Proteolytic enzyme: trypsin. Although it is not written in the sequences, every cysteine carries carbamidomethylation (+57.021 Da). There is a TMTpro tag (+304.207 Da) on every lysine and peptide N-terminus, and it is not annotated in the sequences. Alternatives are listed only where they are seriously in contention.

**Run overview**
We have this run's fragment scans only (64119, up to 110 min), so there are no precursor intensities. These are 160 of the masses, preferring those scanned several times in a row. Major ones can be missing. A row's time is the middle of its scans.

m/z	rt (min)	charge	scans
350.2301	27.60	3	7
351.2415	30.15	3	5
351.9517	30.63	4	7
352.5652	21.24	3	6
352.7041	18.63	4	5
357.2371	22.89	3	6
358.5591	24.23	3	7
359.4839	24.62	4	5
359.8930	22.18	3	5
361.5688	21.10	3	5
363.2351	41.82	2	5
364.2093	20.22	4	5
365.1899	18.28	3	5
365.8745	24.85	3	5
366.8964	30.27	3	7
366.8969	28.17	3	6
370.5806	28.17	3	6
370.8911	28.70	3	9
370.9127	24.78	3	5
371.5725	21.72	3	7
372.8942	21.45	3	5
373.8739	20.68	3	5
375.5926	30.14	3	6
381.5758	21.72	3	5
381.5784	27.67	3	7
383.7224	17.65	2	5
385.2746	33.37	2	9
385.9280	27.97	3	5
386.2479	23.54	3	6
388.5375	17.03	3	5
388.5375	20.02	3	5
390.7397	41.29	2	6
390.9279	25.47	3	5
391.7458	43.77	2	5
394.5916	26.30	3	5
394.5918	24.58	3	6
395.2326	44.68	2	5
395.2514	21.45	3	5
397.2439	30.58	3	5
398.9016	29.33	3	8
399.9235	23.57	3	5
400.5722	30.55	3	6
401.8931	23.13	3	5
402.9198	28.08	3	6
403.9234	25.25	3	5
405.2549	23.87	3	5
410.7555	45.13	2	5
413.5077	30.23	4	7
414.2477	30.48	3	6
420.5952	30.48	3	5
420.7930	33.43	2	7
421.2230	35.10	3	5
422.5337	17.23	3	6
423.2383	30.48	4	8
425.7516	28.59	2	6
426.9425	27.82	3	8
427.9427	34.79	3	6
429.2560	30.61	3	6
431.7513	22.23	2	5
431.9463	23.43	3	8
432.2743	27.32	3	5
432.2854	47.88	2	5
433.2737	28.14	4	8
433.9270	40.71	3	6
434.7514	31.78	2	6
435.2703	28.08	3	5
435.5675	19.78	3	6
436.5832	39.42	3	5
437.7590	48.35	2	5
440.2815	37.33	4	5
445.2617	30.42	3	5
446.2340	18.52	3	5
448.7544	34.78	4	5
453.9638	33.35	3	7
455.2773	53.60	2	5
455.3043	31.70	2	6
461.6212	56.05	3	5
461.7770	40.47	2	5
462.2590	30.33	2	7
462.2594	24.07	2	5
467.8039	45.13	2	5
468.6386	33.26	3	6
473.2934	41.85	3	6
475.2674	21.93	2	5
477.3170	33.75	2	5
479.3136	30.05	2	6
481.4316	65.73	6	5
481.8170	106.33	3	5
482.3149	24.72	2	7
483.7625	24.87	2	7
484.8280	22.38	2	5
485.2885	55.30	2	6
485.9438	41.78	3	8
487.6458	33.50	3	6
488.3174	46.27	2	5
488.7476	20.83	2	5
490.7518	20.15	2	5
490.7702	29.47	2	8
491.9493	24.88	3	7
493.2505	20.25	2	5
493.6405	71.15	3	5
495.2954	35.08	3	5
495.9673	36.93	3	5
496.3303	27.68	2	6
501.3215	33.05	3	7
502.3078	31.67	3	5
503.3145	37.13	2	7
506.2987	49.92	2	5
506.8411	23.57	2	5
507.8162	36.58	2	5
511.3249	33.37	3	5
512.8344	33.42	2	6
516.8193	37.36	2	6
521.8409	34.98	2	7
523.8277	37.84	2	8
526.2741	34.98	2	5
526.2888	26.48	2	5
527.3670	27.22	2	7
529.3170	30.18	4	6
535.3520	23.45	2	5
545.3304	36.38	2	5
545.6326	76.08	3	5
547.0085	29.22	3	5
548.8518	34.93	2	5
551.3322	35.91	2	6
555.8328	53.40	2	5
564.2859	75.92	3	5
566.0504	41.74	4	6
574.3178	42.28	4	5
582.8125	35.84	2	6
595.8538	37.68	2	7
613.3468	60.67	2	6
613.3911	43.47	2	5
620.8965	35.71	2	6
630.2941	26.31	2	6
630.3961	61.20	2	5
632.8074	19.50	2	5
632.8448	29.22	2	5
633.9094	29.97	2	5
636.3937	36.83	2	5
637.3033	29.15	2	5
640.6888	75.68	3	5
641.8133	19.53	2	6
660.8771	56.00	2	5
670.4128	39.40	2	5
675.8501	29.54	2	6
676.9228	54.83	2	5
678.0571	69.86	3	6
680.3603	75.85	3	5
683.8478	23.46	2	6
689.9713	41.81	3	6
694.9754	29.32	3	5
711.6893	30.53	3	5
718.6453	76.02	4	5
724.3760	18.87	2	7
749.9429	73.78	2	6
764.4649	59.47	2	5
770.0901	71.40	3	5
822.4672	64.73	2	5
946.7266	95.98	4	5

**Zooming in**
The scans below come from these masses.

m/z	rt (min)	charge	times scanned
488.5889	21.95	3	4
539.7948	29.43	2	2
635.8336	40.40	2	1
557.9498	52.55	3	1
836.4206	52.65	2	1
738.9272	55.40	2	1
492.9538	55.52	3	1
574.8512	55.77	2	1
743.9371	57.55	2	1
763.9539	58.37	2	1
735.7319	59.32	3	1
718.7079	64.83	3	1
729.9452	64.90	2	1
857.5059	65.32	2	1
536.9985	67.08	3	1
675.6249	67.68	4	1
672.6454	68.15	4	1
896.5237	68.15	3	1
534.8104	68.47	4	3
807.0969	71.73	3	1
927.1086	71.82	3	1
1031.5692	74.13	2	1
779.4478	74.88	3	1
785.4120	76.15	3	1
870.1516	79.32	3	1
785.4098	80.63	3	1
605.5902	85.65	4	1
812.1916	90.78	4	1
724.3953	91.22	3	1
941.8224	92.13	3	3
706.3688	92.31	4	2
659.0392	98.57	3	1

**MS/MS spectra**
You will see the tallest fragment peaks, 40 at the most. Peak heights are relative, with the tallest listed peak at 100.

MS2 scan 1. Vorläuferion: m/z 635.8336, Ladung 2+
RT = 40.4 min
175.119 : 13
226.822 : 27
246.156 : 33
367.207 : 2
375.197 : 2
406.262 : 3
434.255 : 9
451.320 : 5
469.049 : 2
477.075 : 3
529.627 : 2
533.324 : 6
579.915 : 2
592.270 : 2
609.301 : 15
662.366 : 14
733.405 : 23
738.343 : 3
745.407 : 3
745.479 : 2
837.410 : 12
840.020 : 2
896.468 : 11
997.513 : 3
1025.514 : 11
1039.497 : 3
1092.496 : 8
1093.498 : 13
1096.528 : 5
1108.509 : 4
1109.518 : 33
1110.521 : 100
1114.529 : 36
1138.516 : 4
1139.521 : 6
Candidate peptides:
1. EVEAYEAR, 0.99
Peak annotations: 246.156 y2, 733.405 b4, 609.301 y5, 662.366 b3, 175.119 y1, 837.410 y7, 1025.514 b6, 896.468 b5, 434.255 b1, 533.324 b2, 738.343 y6, 997.513 a6, 406.262 a1, 592.270 y5-NH3, 375.197 y3

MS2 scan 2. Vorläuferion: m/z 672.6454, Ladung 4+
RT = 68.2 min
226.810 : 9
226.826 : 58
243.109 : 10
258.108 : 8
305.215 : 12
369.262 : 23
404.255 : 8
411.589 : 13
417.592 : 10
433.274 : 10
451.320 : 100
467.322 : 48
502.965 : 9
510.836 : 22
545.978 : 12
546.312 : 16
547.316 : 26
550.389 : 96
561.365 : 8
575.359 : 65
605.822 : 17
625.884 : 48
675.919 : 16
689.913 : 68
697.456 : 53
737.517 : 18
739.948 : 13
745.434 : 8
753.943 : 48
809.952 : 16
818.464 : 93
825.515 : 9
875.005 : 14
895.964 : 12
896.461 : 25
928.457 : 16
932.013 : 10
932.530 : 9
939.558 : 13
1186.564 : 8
Candidate peptides:
1. KPVSETQQEINQFVK, 0.99
Peak annotations: 451.320 y1, 550.389 y2, 818.464 b9 2+, 689.913 b7 2+, 575.359 b5 2+, 697.456 y3, 625.884 b6 2+, 753.943 b8 2+, 467.322 b3 2+, 369.262 b1 2+, 510.836 b4 2+, 737.517 b1, 809.952 b9-NH3 2+, 875.005 b10 2+, 939.558 y5, 305.215 cleaved tag, 243.109 internal NQ, 825.515 y4, 745.434 b8-NH3 2+, 258.108 internal QE

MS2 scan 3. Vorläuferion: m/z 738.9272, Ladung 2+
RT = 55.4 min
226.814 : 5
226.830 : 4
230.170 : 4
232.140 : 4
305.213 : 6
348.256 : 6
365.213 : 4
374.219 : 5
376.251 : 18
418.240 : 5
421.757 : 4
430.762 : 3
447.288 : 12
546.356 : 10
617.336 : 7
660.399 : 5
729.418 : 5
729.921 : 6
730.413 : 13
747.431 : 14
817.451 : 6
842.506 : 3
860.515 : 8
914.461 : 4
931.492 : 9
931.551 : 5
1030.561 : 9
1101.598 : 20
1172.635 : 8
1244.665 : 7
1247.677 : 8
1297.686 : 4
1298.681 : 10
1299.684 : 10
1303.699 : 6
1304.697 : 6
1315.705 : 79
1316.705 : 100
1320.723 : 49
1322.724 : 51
Candidate peptides:
1. AAVNSIAQSVGR, 0.99
Peak annotations: 1101.598 y11, 376.251 b1, 747.431 b5, 730.413 y7, 447.288 b2, 546.356 b3, 1030.561 y10, 931.492 y9, 860.515 b6, 617.336 y6, 817.451 y8, 348.256 a1, 729.921 p-H2O 2+, 305.213 cleaved tag, 660.399 b4, 931.551 b7, 418.240 y4, 729.418 b5-H2O, 914.461 y9-NH3, 232.140 y2, 842.506 b6-H2O

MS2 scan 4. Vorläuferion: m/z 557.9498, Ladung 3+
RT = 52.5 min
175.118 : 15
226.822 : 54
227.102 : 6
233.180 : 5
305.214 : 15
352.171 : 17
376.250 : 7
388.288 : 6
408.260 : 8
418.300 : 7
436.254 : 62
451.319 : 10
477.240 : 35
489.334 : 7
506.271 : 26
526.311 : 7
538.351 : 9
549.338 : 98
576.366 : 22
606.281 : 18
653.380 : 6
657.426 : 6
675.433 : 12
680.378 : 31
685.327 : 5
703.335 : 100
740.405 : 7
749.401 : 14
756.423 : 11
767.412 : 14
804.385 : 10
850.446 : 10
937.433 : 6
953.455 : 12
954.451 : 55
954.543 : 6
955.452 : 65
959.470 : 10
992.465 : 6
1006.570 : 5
Candidate peptides:
1. MIMSTTPESQSR, 0.99
Peak annotations: 703.335 y6, 549.338 b2, 436.254 b1, 477.240 y4, 680.378 b3, 606.281 y5, 352.171 y6 2+, 175.118 y1, 305.214 cleaved tag, 749.401 b4-H2O, 767.412 b4, 804.385 y7, 850.446 b5-H2O, 408.260 a1, 227.102 internal PE, 992.465 y9, 685.327 y6-H2O

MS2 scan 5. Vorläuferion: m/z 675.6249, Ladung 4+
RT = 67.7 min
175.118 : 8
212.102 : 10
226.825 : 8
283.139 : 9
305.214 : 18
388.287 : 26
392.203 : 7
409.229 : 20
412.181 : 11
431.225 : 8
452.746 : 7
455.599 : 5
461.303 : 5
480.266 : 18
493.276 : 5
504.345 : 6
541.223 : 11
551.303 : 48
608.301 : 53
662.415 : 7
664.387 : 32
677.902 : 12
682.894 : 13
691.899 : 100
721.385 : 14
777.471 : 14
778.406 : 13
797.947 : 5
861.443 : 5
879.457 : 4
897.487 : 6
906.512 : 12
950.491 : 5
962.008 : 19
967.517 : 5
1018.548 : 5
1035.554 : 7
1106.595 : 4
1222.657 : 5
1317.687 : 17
Candidate peptides:
1. GMDIGTAKPNAEELLAAPHR, 0.99
Peak annotations: 691.899 b8 2+, 608.301 b3, 551.303 y5, 664.387 y6, 409.229 y3, 962.008 b13 2+, 305.214 cleaved tag, 480.266 y4, 1317.687 y12, 721.385 b4, 777.471 y7, 778.406 b5, 682.894 b8-H2O 2+, 906.512 y8, 541.223 internal PNAEE, 412.181 internal PNAE, 212.102 internal PN, 283.139 internal PNA, 175.118 y1, 662.415 internal GTAK, 392.203 y3-NH3, 1035.554 y9, 504.345 internal AK, 897.487 b12 2+, 1018.548 b14 2+, 493.276 b2, 950.491 b7, 861.443 b6-H2O, 879.457 b6, 1106.595 y10

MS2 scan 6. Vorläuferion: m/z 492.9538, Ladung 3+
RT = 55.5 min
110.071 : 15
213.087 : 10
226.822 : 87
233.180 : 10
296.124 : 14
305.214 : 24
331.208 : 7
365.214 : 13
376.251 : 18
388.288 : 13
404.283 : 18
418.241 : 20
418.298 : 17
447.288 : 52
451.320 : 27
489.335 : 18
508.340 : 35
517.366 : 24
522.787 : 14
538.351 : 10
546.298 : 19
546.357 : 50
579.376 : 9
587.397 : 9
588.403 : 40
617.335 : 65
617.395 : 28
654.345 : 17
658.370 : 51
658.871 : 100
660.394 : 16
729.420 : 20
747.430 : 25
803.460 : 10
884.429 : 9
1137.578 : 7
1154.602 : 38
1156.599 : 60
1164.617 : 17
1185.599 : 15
Same neutral mass as scan 3, in a different charge state and at about the same time. Shared peaks include that scan's b1, b2, b3, b4, b5, y4 and y6.
Candidate peptides:
1. AAVNSIAQSVGR, 0.99
Peak annotations: 617.335 y6, 447.288 b2, 546.357 b3, 747.430 b5, 305.214 cleaved tag, 729.420 b5-H2O, 418.241 y4, 546.298 y5, 376.251 b1, 660.394 b4, 331.208 y3

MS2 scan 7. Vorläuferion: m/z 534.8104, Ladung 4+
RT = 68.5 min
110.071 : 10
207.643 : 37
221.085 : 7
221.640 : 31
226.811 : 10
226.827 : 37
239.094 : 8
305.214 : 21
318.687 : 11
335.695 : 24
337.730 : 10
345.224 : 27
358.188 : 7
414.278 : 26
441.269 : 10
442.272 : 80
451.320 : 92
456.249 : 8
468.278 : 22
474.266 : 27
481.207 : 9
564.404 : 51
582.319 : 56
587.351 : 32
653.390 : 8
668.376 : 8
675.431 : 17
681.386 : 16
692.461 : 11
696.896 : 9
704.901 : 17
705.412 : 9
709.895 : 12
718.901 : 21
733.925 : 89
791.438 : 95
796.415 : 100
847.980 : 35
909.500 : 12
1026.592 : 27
Candidate peptides:
1. HLDGNIRPQTILELGR, 0.99
Peak annotations: 791.438 y14 2+, 733.925 y13 2+, 442.272 b1, 847.980 y15 2+, 587.351 y5, 221.640 b1 2+, 1026.592 y9, 345.224 y3, 474.266 y4, 414.278 a1, 335.695 b3 2+, 305.214 cleaved tag, 718.901 b10 2+, 709.895 b10-H2O 2+, 110.071 immonium H, 705.412 y12 2+, 696.896 y12-NH3 2+, 668.376 b9 2+

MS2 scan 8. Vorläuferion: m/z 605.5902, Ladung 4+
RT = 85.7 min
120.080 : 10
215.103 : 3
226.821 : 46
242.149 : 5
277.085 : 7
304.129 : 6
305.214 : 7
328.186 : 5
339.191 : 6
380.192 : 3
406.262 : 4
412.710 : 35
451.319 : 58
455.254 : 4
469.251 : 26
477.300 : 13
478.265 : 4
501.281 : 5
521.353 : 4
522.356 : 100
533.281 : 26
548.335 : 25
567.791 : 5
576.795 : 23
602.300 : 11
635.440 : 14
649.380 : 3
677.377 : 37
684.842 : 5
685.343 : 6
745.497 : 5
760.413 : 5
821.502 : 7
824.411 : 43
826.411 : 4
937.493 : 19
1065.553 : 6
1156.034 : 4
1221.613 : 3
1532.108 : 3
Candidate peptides:
1. TAAEM(+15.99)IQSSFLVDAIAK, 0.99
Peak annotations: 522.356 y2, 451.319 y1, 824.411 b5, 677.377 b4, 548.335 b3, 937.493 b6, 635.440 y3, 477.300 b2, 120.080 immonium F, 277.085 internal EM(+15.99), 821.502 y5, 305.214 cleaved tag, 1065.553 b7, 242.149 internal IQ, 760.413 b5-CH4SO, 328.186 internal LVD, 406.262 b1, 1221.613 b9-H2O, 215.103 internal VD, 649.380 a4

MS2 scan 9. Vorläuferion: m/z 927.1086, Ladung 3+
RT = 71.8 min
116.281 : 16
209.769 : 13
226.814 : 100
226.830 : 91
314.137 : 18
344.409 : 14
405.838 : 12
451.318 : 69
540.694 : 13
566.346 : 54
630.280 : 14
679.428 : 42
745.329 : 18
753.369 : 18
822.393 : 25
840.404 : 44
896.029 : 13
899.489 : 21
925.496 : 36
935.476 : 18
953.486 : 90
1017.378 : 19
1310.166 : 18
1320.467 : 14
Candidate peptides:
1. EGFDSLPESSEQEDDMLDK, 0.90
Peak annotations: 953.486 b6, 451.318 y1, 566.346 y2, 840.404 b5, 679.428 y3, 925.496 y5, 822.393 b5-H2O, 753.369 b4, 935.476 b6-H2O

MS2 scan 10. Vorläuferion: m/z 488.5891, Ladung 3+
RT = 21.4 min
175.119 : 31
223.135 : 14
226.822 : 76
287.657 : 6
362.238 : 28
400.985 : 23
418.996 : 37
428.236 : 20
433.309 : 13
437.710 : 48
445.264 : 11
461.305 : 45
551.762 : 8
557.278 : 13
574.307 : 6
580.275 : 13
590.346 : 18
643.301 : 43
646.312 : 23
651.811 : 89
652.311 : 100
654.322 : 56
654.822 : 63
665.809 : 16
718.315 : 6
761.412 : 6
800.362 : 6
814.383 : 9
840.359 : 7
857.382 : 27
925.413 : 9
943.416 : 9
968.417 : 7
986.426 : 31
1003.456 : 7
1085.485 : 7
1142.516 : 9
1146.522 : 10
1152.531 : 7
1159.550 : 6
Candidate peptides:
1. GVEGNEENRR, 0.99
Peak annotations: 437.710 y7 2+, 461.305 b2, 175.119 y1, 986.426 y8-NH3, 362.238 b1, 857.382 y7-NH3, 428.236 y3-NH3, 590.346 b3, 223.135 y3 2+, 557.278 y4-NH3, 433.309 a2, 445.264 y3, 551.762 y9 2+, 1003.456 y8, 800.362 y6-NH3, 287.657 y4 2+, 761.412 b5, 574.307 y4

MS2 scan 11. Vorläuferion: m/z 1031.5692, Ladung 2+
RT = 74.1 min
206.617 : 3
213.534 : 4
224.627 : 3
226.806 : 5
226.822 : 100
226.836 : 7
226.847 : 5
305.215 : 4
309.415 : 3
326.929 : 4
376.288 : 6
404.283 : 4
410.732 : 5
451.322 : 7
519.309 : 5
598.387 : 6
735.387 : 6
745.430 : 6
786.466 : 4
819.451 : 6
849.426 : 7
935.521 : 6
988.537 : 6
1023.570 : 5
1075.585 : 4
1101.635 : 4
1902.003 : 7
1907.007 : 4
Candidate peptides:
1. VDTDNILNSSTFK, 0.99
Peak annotations: 451.322 y1, 849.426 b5, 598.387 y2, 376.288 a1, 735.387 b4, 519.309 b2, 305.215 cleaved tag, 404.283 b1, 1075.585 b7, 786.466 y4

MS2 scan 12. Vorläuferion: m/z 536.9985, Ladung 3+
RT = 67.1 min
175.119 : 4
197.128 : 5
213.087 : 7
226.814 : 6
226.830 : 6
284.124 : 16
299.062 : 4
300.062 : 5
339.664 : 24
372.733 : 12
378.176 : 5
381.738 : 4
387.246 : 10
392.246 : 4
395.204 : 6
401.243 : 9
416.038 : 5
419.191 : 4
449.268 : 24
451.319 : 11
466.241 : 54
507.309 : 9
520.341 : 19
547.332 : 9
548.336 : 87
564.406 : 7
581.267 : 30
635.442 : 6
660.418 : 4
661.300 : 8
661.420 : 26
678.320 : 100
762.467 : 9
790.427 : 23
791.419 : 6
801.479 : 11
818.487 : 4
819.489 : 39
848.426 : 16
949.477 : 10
Candidate peptides:
1. TTPADIAALK, 0.90
Peak annotations: 790.427 b5, 451.319 y1, 507.309 b2, 564.406 y2, 635.442 y3

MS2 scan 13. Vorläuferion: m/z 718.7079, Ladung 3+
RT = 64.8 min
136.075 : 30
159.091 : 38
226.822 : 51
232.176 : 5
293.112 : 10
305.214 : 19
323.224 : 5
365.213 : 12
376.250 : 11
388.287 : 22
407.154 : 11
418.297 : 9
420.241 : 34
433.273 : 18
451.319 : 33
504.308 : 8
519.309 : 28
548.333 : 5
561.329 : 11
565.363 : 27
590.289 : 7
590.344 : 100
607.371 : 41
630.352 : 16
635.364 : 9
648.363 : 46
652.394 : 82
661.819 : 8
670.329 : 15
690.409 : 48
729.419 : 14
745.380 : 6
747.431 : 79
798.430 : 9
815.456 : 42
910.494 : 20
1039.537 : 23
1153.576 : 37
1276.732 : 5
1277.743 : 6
Candidate peptides:
1. QAGSVYENWYSNK, 0.99
Peak annotations: 652.394 y3, 747.431 b5, 648.363 b4, 815.456 y4, 159.091 immonium W, 1153.576 b8, 451.319 y1, 136.075 immonium Y, 565.363 y2, 1039.537 b7, 910.494 b6, 305.214 cleaved tag, 433.273 b1, 630.352 b4-H2O, 729.419 b5-H2O, 561.329 b3, 407.154 internal YEN, 293.112 internal YE, 798.430 y4-NH3, 635.364 y3-NH3, 504.308 b2, 548.333 y2-NH3

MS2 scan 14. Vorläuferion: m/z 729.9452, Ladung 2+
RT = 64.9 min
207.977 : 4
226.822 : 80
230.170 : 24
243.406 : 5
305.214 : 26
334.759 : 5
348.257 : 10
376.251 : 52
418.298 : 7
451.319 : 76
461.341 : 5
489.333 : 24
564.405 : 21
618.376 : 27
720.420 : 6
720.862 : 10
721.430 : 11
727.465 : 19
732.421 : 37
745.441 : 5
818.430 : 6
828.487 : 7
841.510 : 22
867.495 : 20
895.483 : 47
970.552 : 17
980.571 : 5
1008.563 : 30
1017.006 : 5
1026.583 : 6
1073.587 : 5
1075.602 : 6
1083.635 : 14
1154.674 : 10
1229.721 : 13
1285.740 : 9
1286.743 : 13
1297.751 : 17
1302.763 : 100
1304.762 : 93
Candidate peptides:
1. AIENYIK, 0.99
Peak annotations: 451.319 y1, 376.251 b1, 895.483 b5, 732.421 b4, 1008.563 b6, 618.376 b3, 305.214 cleaved tag, 489.333 b2, 841.510 y4, 564.405 y2, 727.465 y3, 970.552 y5, 1083.635 y6, 721.430 p-NH3 2+, 348.257 a1, 980.571 a6, 461.341 a2

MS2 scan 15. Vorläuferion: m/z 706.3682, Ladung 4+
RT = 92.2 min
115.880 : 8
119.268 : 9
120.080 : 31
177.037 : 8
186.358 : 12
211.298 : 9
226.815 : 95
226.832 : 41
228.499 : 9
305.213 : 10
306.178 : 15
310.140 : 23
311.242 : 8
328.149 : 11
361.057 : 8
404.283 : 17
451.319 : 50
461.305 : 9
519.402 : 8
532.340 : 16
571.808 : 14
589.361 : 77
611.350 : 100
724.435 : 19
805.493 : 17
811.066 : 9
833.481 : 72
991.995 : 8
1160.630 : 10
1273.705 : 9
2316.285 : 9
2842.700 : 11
Candidate peptides:
1. VGAGPFPTELFDETGEFLCK, 0.99
Peak annotations: 611.350 y2, 589.361 b4, 833.481 b6, 451.319 y1, 120.080 immonium F, 310.140 internal PTE-H2O, 724.435 y3, 404.283 b1, 805.493 a6, 532.340 b3, 306.178 y2 2+, 328.149 internal PTE, 305.213 cleaved tag, 1160.630 b9, 461.305 b2, 1273.705 b10

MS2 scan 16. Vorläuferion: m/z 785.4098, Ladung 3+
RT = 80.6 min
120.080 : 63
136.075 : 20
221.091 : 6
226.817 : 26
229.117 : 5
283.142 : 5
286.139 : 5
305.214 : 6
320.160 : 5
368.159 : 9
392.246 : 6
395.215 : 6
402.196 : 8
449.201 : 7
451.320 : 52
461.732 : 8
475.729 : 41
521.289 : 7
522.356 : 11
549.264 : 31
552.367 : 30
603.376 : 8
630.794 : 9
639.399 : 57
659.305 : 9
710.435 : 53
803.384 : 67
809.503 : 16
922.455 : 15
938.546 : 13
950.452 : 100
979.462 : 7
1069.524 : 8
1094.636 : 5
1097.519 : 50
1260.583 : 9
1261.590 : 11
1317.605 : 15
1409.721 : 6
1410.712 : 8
Candidate peptides:
1. SEE(-18.01)GNFFYGVEVASTK, 0.80
2. SE(-18.01)EGNFFYGVEVASTK, 0.05
Too few site-determining ions to place the modification firmly.
Peak annotations for the leading candidate: 950.452 b6, 803.384 b5, 120.080 immonium F, 639.399 y3, 710.435 y4, 451.320 y1, 1097.519 b7, 552.367 y2, 136.075 immonium Y, 809.503 y5, 1317.605 b9, 922.455 a6, 938.546 y6, 1261.590 b8 M+1, 1260.583 b8, 368.159 internal FYG, 1069.524 a7, 521.289 b2, 449.201 internal YGVE, 305.214 cleaved tag, 392.246 b1, 221.091 internal YG, 229.117 internal VE, 320.160 internal YGV, 286.139 internal GVE, 1094.636 y8

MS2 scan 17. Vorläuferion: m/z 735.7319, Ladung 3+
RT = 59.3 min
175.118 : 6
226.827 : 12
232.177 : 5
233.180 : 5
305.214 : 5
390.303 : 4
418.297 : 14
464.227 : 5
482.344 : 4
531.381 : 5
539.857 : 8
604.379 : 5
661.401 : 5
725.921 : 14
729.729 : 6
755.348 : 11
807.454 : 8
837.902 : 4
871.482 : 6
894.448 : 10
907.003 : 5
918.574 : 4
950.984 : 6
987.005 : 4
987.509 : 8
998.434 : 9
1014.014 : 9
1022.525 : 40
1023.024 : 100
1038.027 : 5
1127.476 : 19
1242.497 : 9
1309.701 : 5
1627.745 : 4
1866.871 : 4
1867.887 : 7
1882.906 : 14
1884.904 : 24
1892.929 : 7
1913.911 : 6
Candidate peptides:
1. LLKDENEYQAMSR, 0.99
Peak annotations: 1127.476 y9, 418.297 b1, 725.921 b7 2+, 755.348 y6, 894.448 y12 2+, 998.434 y8, 1242.497 y10, 539.857 b4 2+, 807.454 b8 2+, 175.118 y1, 729.729 p-H2O 3+, 871.482 b9 2+, 531.381 b2, 305.214 cleaved tag, 661.401 b6 2+, 604.379 b5 2+, 464.227 y4, 907.003 b10 2+, 837.902 y11 2+, 390.303 a1, 482.344 b3 2+

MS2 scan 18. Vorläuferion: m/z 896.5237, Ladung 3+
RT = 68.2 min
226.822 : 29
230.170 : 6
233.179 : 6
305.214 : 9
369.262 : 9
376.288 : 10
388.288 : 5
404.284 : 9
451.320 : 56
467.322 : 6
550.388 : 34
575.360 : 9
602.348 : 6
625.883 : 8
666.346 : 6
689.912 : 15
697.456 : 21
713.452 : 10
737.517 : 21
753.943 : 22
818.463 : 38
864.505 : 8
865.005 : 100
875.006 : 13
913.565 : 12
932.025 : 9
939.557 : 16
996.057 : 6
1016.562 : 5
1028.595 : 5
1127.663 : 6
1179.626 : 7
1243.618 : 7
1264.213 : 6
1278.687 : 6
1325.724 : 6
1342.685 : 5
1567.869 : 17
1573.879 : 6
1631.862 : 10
The same neutral mass as scan 2, in a different charge state and at about the same time. Shared peaks include that scan's b7 2+, b8 2+, b9 2+, b10 2+, y1, y2, y3 and y5.
Candidate peptides:
1. KPVSETQQEINQFVK, 0.99
Peak annotations: 451.320 y1, 818.463 b9 2+, 550.388 y2, 753.943 b8 2+, 697.456 y3, 737.517 b1, 939.557 y5, 689.912 b7 2+, 875.006 b10 2+, 932.025 b11 2+, 369.262 b1 2+, 305.214 cleaved tag, 575.360 b5 2+, 625.883 b6 2+, 467.322 b3 2+, 996.057 b12 2+
Probable co-eluting peptide: VM(+15.99)DVDSLYVK/2 at m/z 897.00, with 666.346 b3, 713.452 y3, 913.565 y5, 1028.595 y6, 1127.663 y7, 1243.618 b8, 1342.685 b9

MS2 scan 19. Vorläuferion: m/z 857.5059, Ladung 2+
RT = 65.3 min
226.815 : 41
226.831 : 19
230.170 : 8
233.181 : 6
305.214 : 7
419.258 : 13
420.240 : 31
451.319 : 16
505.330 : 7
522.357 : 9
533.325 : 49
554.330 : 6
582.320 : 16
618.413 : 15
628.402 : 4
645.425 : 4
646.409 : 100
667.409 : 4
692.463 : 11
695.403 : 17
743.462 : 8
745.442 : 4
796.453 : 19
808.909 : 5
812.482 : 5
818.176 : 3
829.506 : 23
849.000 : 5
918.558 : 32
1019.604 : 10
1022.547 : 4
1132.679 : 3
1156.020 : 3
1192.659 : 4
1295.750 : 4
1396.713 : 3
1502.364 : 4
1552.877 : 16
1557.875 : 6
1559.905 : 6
Candidate peptides:
1. NYITPEGLAK, 0.99
Peak annotations: 918.558 y6, 796.453 b4, 695.403 b3, 582.320 b2, 451.319 y1, 618.413 y3-NH3, 419.258 b1, 692.463 y4, 1019.604 y7, 522.357 y2, 305.214 cleaved tag, 505.330 y2-NH3, 554.330 a2, 849.000 p-NH3 2+, 1192.659 b8, 1295.750 y9, 1022.547 b6, 667.409 a3, 1132.679 y8

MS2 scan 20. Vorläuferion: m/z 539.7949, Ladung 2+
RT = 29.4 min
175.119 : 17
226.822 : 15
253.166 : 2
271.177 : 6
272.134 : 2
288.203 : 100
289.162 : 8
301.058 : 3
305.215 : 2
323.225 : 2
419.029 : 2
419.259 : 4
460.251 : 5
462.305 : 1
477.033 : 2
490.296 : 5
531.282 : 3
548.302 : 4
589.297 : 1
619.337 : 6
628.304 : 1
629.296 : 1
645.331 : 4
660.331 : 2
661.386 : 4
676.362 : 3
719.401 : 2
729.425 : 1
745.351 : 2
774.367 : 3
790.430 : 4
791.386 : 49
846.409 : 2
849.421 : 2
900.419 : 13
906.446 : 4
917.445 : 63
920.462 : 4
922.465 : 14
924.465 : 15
Candidate peptides:
1. NAEGDIR, 0.99
Peak annotations: 288.203 y2, 791.386 b5, 175.119 y1, 619.337 b3, 271.177 y2-NH3, 460.251 y4, 490.296 b2, 419.259 b1, 676.362 b4, 531.282 p-NH3 2+, 774.367 b5-NH3, 660.331 y6, 305.215 cleaved tag, 589.297 y5, 462.305 a2

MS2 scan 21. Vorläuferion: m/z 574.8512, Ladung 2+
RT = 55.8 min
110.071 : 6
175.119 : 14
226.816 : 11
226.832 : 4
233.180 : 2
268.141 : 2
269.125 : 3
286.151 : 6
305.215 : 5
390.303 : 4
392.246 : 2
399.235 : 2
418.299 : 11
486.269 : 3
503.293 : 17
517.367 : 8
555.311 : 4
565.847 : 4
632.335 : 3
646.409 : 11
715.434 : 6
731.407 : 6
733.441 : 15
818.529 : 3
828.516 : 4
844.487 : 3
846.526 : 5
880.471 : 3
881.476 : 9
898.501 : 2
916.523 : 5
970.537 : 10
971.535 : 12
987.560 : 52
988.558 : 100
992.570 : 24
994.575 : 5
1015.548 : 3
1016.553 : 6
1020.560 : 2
Candidate peptides:
1. LVESLQR, 0.99
Peak annotations: 503.293 y4, 733.441 b4, 175.119 y1, 646.409 b3, 418.299 b1, 517.367 b2, 731.407 y6, 715.434 b4-H2O, 286.151 y2-NH3, 846.526 b5, 305.215 cleaved tag, 565.847 p-H2O 2+, 390.303 a1, 828.516 b5-H2O, 632.335 y5, 486.269 y4-NH3, 818.529 a5, 399.235 y3-NH3

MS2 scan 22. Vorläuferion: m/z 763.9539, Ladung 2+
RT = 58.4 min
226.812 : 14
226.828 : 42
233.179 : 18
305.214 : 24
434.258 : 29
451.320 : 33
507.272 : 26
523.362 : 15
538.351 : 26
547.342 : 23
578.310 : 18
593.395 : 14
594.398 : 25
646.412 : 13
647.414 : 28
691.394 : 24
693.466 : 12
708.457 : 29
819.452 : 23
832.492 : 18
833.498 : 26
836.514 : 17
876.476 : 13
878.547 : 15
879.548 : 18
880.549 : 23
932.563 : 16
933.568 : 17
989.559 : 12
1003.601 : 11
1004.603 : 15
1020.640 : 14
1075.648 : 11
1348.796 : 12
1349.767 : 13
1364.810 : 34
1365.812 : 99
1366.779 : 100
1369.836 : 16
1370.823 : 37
Candidate peptides:
1. SDALQGLSK, 0.99
Peak annotations: 451.320 y1, 708.457 y4, 538.351 y2, 507.272 b2, 305.214 cleaved tag, 691.394 b4, 819.452 b5, 578.310 b3, 836.514 y5, 1020.640 y7, 876.476 b6, 989.559 b7, 1003.601 y7-NH3

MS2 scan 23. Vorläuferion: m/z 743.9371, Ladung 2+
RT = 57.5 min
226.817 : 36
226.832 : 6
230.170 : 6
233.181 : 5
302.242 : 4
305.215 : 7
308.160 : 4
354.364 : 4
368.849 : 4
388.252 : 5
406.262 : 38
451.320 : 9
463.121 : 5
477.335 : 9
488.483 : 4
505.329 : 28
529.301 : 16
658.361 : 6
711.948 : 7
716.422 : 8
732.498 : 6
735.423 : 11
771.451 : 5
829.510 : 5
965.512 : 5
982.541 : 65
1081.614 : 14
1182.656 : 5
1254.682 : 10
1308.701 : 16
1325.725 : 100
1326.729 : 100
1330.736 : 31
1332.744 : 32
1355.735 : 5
Candidate peptides:
1. TVPNLGNGALAR, 0.90
Peak annotations: 982.541 y10, 406.262 b1, 505.329 b2, 1081.614 y11, 735.423 p-NH3 2+, 477.335 a2, 716.422 b4, 305.215 cleaved tag, 658.361 y7, 771.451 y8, 829.510 b5, 965.512 y10-NH3

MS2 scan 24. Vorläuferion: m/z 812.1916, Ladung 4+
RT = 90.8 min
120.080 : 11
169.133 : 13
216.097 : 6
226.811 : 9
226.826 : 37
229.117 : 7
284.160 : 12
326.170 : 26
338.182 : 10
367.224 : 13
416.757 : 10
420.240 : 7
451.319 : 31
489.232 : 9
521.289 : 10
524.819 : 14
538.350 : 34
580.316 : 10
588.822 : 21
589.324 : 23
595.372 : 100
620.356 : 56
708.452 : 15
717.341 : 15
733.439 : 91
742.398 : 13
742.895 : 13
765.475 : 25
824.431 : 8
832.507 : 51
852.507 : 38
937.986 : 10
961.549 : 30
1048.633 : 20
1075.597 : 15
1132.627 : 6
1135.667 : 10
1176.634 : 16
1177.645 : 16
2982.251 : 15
Candidate peptides:
1. DTVLVENTPIDYLDFASPVSGLGSK, 0.99
Peak annotations: 595.372 y3, 733.439 b4, 620.356 b3, 832.507 b5, 852.507 y6, 538.350 y2, 451.319 y1, 961.549 b6, 326.170 internal PID, 765.475 y5, 1048.633 y8, 1177.645 b8 M+1, 1176.634 b8, 717.341 internal PIDYLD, 708.452 y4, 1075.597 b7, 524.819 y8 2+, 284.160 internal SPV, 120.080 immonium F, 521.289 b2, 1135.667 y9, 489.232 internal PIDY, 229.117 internal VE, 420.240 b1, 216.097 internal NT

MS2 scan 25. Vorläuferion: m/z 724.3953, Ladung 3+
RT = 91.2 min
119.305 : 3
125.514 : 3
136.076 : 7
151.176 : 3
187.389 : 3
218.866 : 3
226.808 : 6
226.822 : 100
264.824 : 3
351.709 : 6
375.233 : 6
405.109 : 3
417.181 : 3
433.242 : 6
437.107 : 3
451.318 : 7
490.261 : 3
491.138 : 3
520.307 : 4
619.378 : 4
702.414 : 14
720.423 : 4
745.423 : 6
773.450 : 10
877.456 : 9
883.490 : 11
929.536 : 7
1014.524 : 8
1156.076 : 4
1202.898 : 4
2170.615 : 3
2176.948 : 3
Candidate peptides:
1. NTVTYMLDGVAIVDSIR, 0.99
Peak annotations: 702.414 y6, 883.490 b5, 773.450 y7, 1014.524 b6, 929.536 y9, 136.076 immonium Y, 375.233 y3, 351.709 y6 2+, 520.307 b2, 619.378 b3, 720.423 b4, 490.261 y4, 417.181 internal MLDG

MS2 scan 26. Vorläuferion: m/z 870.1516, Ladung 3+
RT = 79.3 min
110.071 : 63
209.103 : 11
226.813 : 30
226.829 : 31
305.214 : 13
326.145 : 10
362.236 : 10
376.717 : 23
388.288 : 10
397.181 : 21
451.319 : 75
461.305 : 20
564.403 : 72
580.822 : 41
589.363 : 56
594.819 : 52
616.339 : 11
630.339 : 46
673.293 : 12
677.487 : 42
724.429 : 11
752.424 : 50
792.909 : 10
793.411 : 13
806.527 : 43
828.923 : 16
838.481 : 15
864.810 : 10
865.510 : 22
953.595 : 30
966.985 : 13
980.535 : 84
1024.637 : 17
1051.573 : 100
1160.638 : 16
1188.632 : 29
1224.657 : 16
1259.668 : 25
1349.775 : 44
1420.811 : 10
Candidate peptides:
1. GVQYIDAHAPNNAFEILK, 0.99
Peak annotations: 1051.573 b7, 980.535 b6, 451.319 y1, 564.403 y2, 110.071 immonium H, 589.363 b3, 594.819 b8 2+, 752.424 b4, 630.339 b9 2+, 1349.775 y9, 806.527 y4, 677.487 y3, 953.595 y5, 1188.632 b8, 1259.668 b9, 865.510 b5, 397.181 internal APNN, 461.305 b2, 1024.637 y6, 1160.638 a8, 305.214 cleaved tag, 793.411 b12 2+ M+1, 673.293 internal PNNAFE, 724.429 a4, 209.103 internal AH, 326.145 internal PNN, 792.909 b12 2+, 362.236 b1, 1420.811 y10

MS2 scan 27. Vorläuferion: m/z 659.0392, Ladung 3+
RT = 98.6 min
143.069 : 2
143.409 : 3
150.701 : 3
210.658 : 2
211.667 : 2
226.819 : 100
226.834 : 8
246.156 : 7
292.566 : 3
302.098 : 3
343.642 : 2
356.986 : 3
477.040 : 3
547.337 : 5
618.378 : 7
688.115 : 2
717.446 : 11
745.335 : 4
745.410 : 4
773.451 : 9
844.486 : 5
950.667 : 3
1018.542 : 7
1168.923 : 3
Candidate peptides:
1. IEAVADDLASLVLDAR, 0.90
Peak annotations: 717.446 b4, 773.451 y7, 618.378 b3, 1018.542 b7, 246.156 y2, 844.486 y8, 547.337 b2, 302.098 internal ADD

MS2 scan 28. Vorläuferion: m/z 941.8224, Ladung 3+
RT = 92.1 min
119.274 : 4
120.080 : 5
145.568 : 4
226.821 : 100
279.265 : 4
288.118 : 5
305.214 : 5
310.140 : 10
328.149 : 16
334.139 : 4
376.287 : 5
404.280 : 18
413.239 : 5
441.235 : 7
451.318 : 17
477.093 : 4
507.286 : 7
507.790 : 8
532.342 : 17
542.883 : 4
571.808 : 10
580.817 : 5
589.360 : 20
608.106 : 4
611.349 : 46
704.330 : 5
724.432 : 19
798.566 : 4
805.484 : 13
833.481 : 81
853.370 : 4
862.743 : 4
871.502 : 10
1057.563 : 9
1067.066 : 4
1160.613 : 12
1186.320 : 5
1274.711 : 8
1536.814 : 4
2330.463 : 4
Candidate peptides:
1. VGAGPFPTELFDETGEFLCK selected as M+1, 0.99
Peak annotations: 833.481 b6, 611.349 y2, 589.360 b4, 724.432 y3, 404.280 b1, 532.342 b3, 451.318 y1, 328.149 internal PTE, 805.484 a6, 1160.613 b9, 310.140 internal PTE-H2O, 871.502 y4, 1057.563 y6, 441.235 internal PTEL, 376.287 a1, 288.118 internal ETG, 120.080 immonium F, 305.214 cleaved tag, 334.139 internal GEF

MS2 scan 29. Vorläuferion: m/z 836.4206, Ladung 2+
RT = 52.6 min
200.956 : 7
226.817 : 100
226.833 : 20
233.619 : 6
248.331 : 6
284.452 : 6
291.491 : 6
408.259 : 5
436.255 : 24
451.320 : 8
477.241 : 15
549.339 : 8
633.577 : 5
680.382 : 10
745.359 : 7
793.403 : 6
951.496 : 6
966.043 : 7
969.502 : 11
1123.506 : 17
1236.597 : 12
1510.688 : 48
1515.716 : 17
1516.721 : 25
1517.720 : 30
Same neutral mass as scan 4, in a different charge state and at about the same time. Shared peaks include scan 4's b1, b2, b3 and y4.
Candidate peptides:
1. MIMSTTPESQSR, 0.90
Peak annotations: 436.255 b1, 1123.506 y10, 477.241 y4, 1236.597 y11, 969.502 b6, 680.382 b3, 549.339 b2, 951.496 b6-H2O, 408.259 a1

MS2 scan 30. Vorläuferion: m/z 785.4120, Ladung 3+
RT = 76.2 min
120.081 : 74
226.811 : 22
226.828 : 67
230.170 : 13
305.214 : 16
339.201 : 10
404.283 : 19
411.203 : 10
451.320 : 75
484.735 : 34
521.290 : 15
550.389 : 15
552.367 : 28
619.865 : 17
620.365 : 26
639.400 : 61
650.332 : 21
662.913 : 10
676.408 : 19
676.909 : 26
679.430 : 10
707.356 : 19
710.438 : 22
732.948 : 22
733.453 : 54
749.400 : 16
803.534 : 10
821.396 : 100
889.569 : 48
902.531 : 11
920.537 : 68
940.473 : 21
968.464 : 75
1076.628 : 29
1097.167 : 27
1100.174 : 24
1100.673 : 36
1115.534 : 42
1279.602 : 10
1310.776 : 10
Candidate peptides:
1. SEEGNFFYGVE(-18.01)VASTK, 0.90
Peak annotations: 821.396 b5, 451.320 y1, 968.464 b6, 120.081 immonium F, 920.537 y6, 639.400 y3, 1115.534 b7, 1076.628 y8, 552.367 y2, 710.438 y4, 650.332 b3, 940.473 a6, 707.356 b4, 305.214 cleaved tag, 521.290 b2, 902.531 y6-H2O

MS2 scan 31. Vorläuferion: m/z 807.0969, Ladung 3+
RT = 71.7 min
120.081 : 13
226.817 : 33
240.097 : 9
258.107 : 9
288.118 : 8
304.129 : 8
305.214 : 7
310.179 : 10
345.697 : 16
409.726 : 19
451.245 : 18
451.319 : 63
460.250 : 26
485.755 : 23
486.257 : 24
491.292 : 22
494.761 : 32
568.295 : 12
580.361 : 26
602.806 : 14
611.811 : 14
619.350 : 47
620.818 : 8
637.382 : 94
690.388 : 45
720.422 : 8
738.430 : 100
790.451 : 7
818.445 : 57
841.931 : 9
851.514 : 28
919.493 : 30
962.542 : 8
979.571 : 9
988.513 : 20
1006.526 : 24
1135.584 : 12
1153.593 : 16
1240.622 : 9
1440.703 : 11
Candidate peptides:
1. WQAQTSFSAEQLTGEK, 0.99
Peak annotations: 738.430 y4, 637.382 y3, 451.319 y1, 818.445 b4, 619.350 b2, 690.388 b3, 919.493 b5, 851.514 y5, 580.361 y2, 1006.526 b6, 491.292 b1, 988.513 b6-H2O, 1153.593 b7, 120.081 immonium F, 1135.584 b7-H2O, 1440.703 b10, 258.107 internal EQ, 1240.622 b8, 979.571 y6, 240.097 internal EQ-H2O, 720.422 y4-H2O, 288.118 internal SAE, 962.542 y6-NH3, 790.451 a4, 305.214 cleaved tag

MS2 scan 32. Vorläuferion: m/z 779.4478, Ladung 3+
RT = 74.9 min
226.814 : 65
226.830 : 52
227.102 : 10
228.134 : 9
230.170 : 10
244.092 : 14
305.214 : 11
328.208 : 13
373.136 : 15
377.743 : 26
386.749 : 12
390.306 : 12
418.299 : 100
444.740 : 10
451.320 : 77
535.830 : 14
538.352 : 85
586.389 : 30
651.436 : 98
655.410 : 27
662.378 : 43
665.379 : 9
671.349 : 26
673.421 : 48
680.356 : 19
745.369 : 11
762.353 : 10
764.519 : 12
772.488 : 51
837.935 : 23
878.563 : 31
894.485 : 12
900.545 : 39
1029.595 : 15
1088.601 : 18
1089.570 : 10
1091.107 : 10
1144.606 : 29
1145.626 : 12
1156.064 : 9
Candidate peptides:
1. LPASVQEDQSVNILSK, 0.99
Peak annotations: 418.299 b1, 651.436 y3, 538.352 y2, 451.320 y1, 772.488 b5, 673.421 b4, 900.545 b6, 878.563 y5, 586.389 b3, 1144.606 b8, 655.410 b4-H2O, 373.136 internal QED, 1029.595 b7, 244.092 internal DQ, 764.519 y4, 390.306 a1, 305.214 cleaved tag, 228.134 internal VQ

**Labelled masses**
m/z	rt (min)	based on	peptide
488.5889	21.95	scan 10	GVEGNEENRR
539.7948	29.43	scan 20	NAEGDIR
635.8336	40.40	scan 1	EVEAYEAR
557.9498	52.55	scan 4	MIMSTTPESQSR
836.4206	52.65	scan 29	MIMSTTPESQSR
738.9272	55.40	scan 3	AAVNSIAQSVGR
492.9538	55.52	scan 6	AAVNSIAQSVGR
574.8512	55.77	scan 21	LVESLQR
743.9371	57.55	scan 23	TVPNLGNGALAR
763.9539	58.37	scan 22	SDALQGLSK
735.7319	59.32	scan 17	LLKDENEYQAMSR
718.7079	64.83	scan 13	QAGSVYENWYSNK
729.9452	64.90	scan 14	AIENYIK
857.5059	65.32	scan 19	NYITPEGLAK
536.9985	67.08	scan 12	TTPADIAALK
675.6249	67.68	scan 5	GMDIGTAKPNAEELLAAPHR
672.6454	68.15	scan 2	KPVSETQQEINQFVK
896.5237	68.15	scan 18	KPVSETQQEINQFVK
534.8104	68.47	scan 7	HLDGNIRPQTILELGR
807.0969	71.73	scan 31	WQAQTSFSAEQLTGEK
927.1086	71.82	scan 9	EGFDSLPESSEQEDDMLDK
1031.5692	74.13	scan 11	VDTDNILNSSTFK
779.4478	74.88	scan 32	LPASVQEDQSVNILSK
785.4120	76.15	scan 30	SEEGNFFYGVE(-18.01)VASTK
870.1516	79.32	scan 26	GVQYIDAHAPNNAFEILK
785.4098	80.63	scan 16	SEE(-18.01)GNFFYGVEVASTK (site uncertain)
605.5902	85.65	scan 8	TAAEM(+15.99)IQSSFLVDAIAK
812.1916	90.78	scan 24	DTVLVENTPIDYLDFASPVSGLGSK
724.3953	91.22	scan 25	NTVTYMLDGVAIVDSIR
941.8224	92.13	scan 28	VGAGPFPTELFDETGEFLCK selected as M+1
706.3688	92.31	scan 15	VGAGPFPTELFDETGEFLCK
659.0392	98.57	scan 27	IEAVADDLASLVLDAR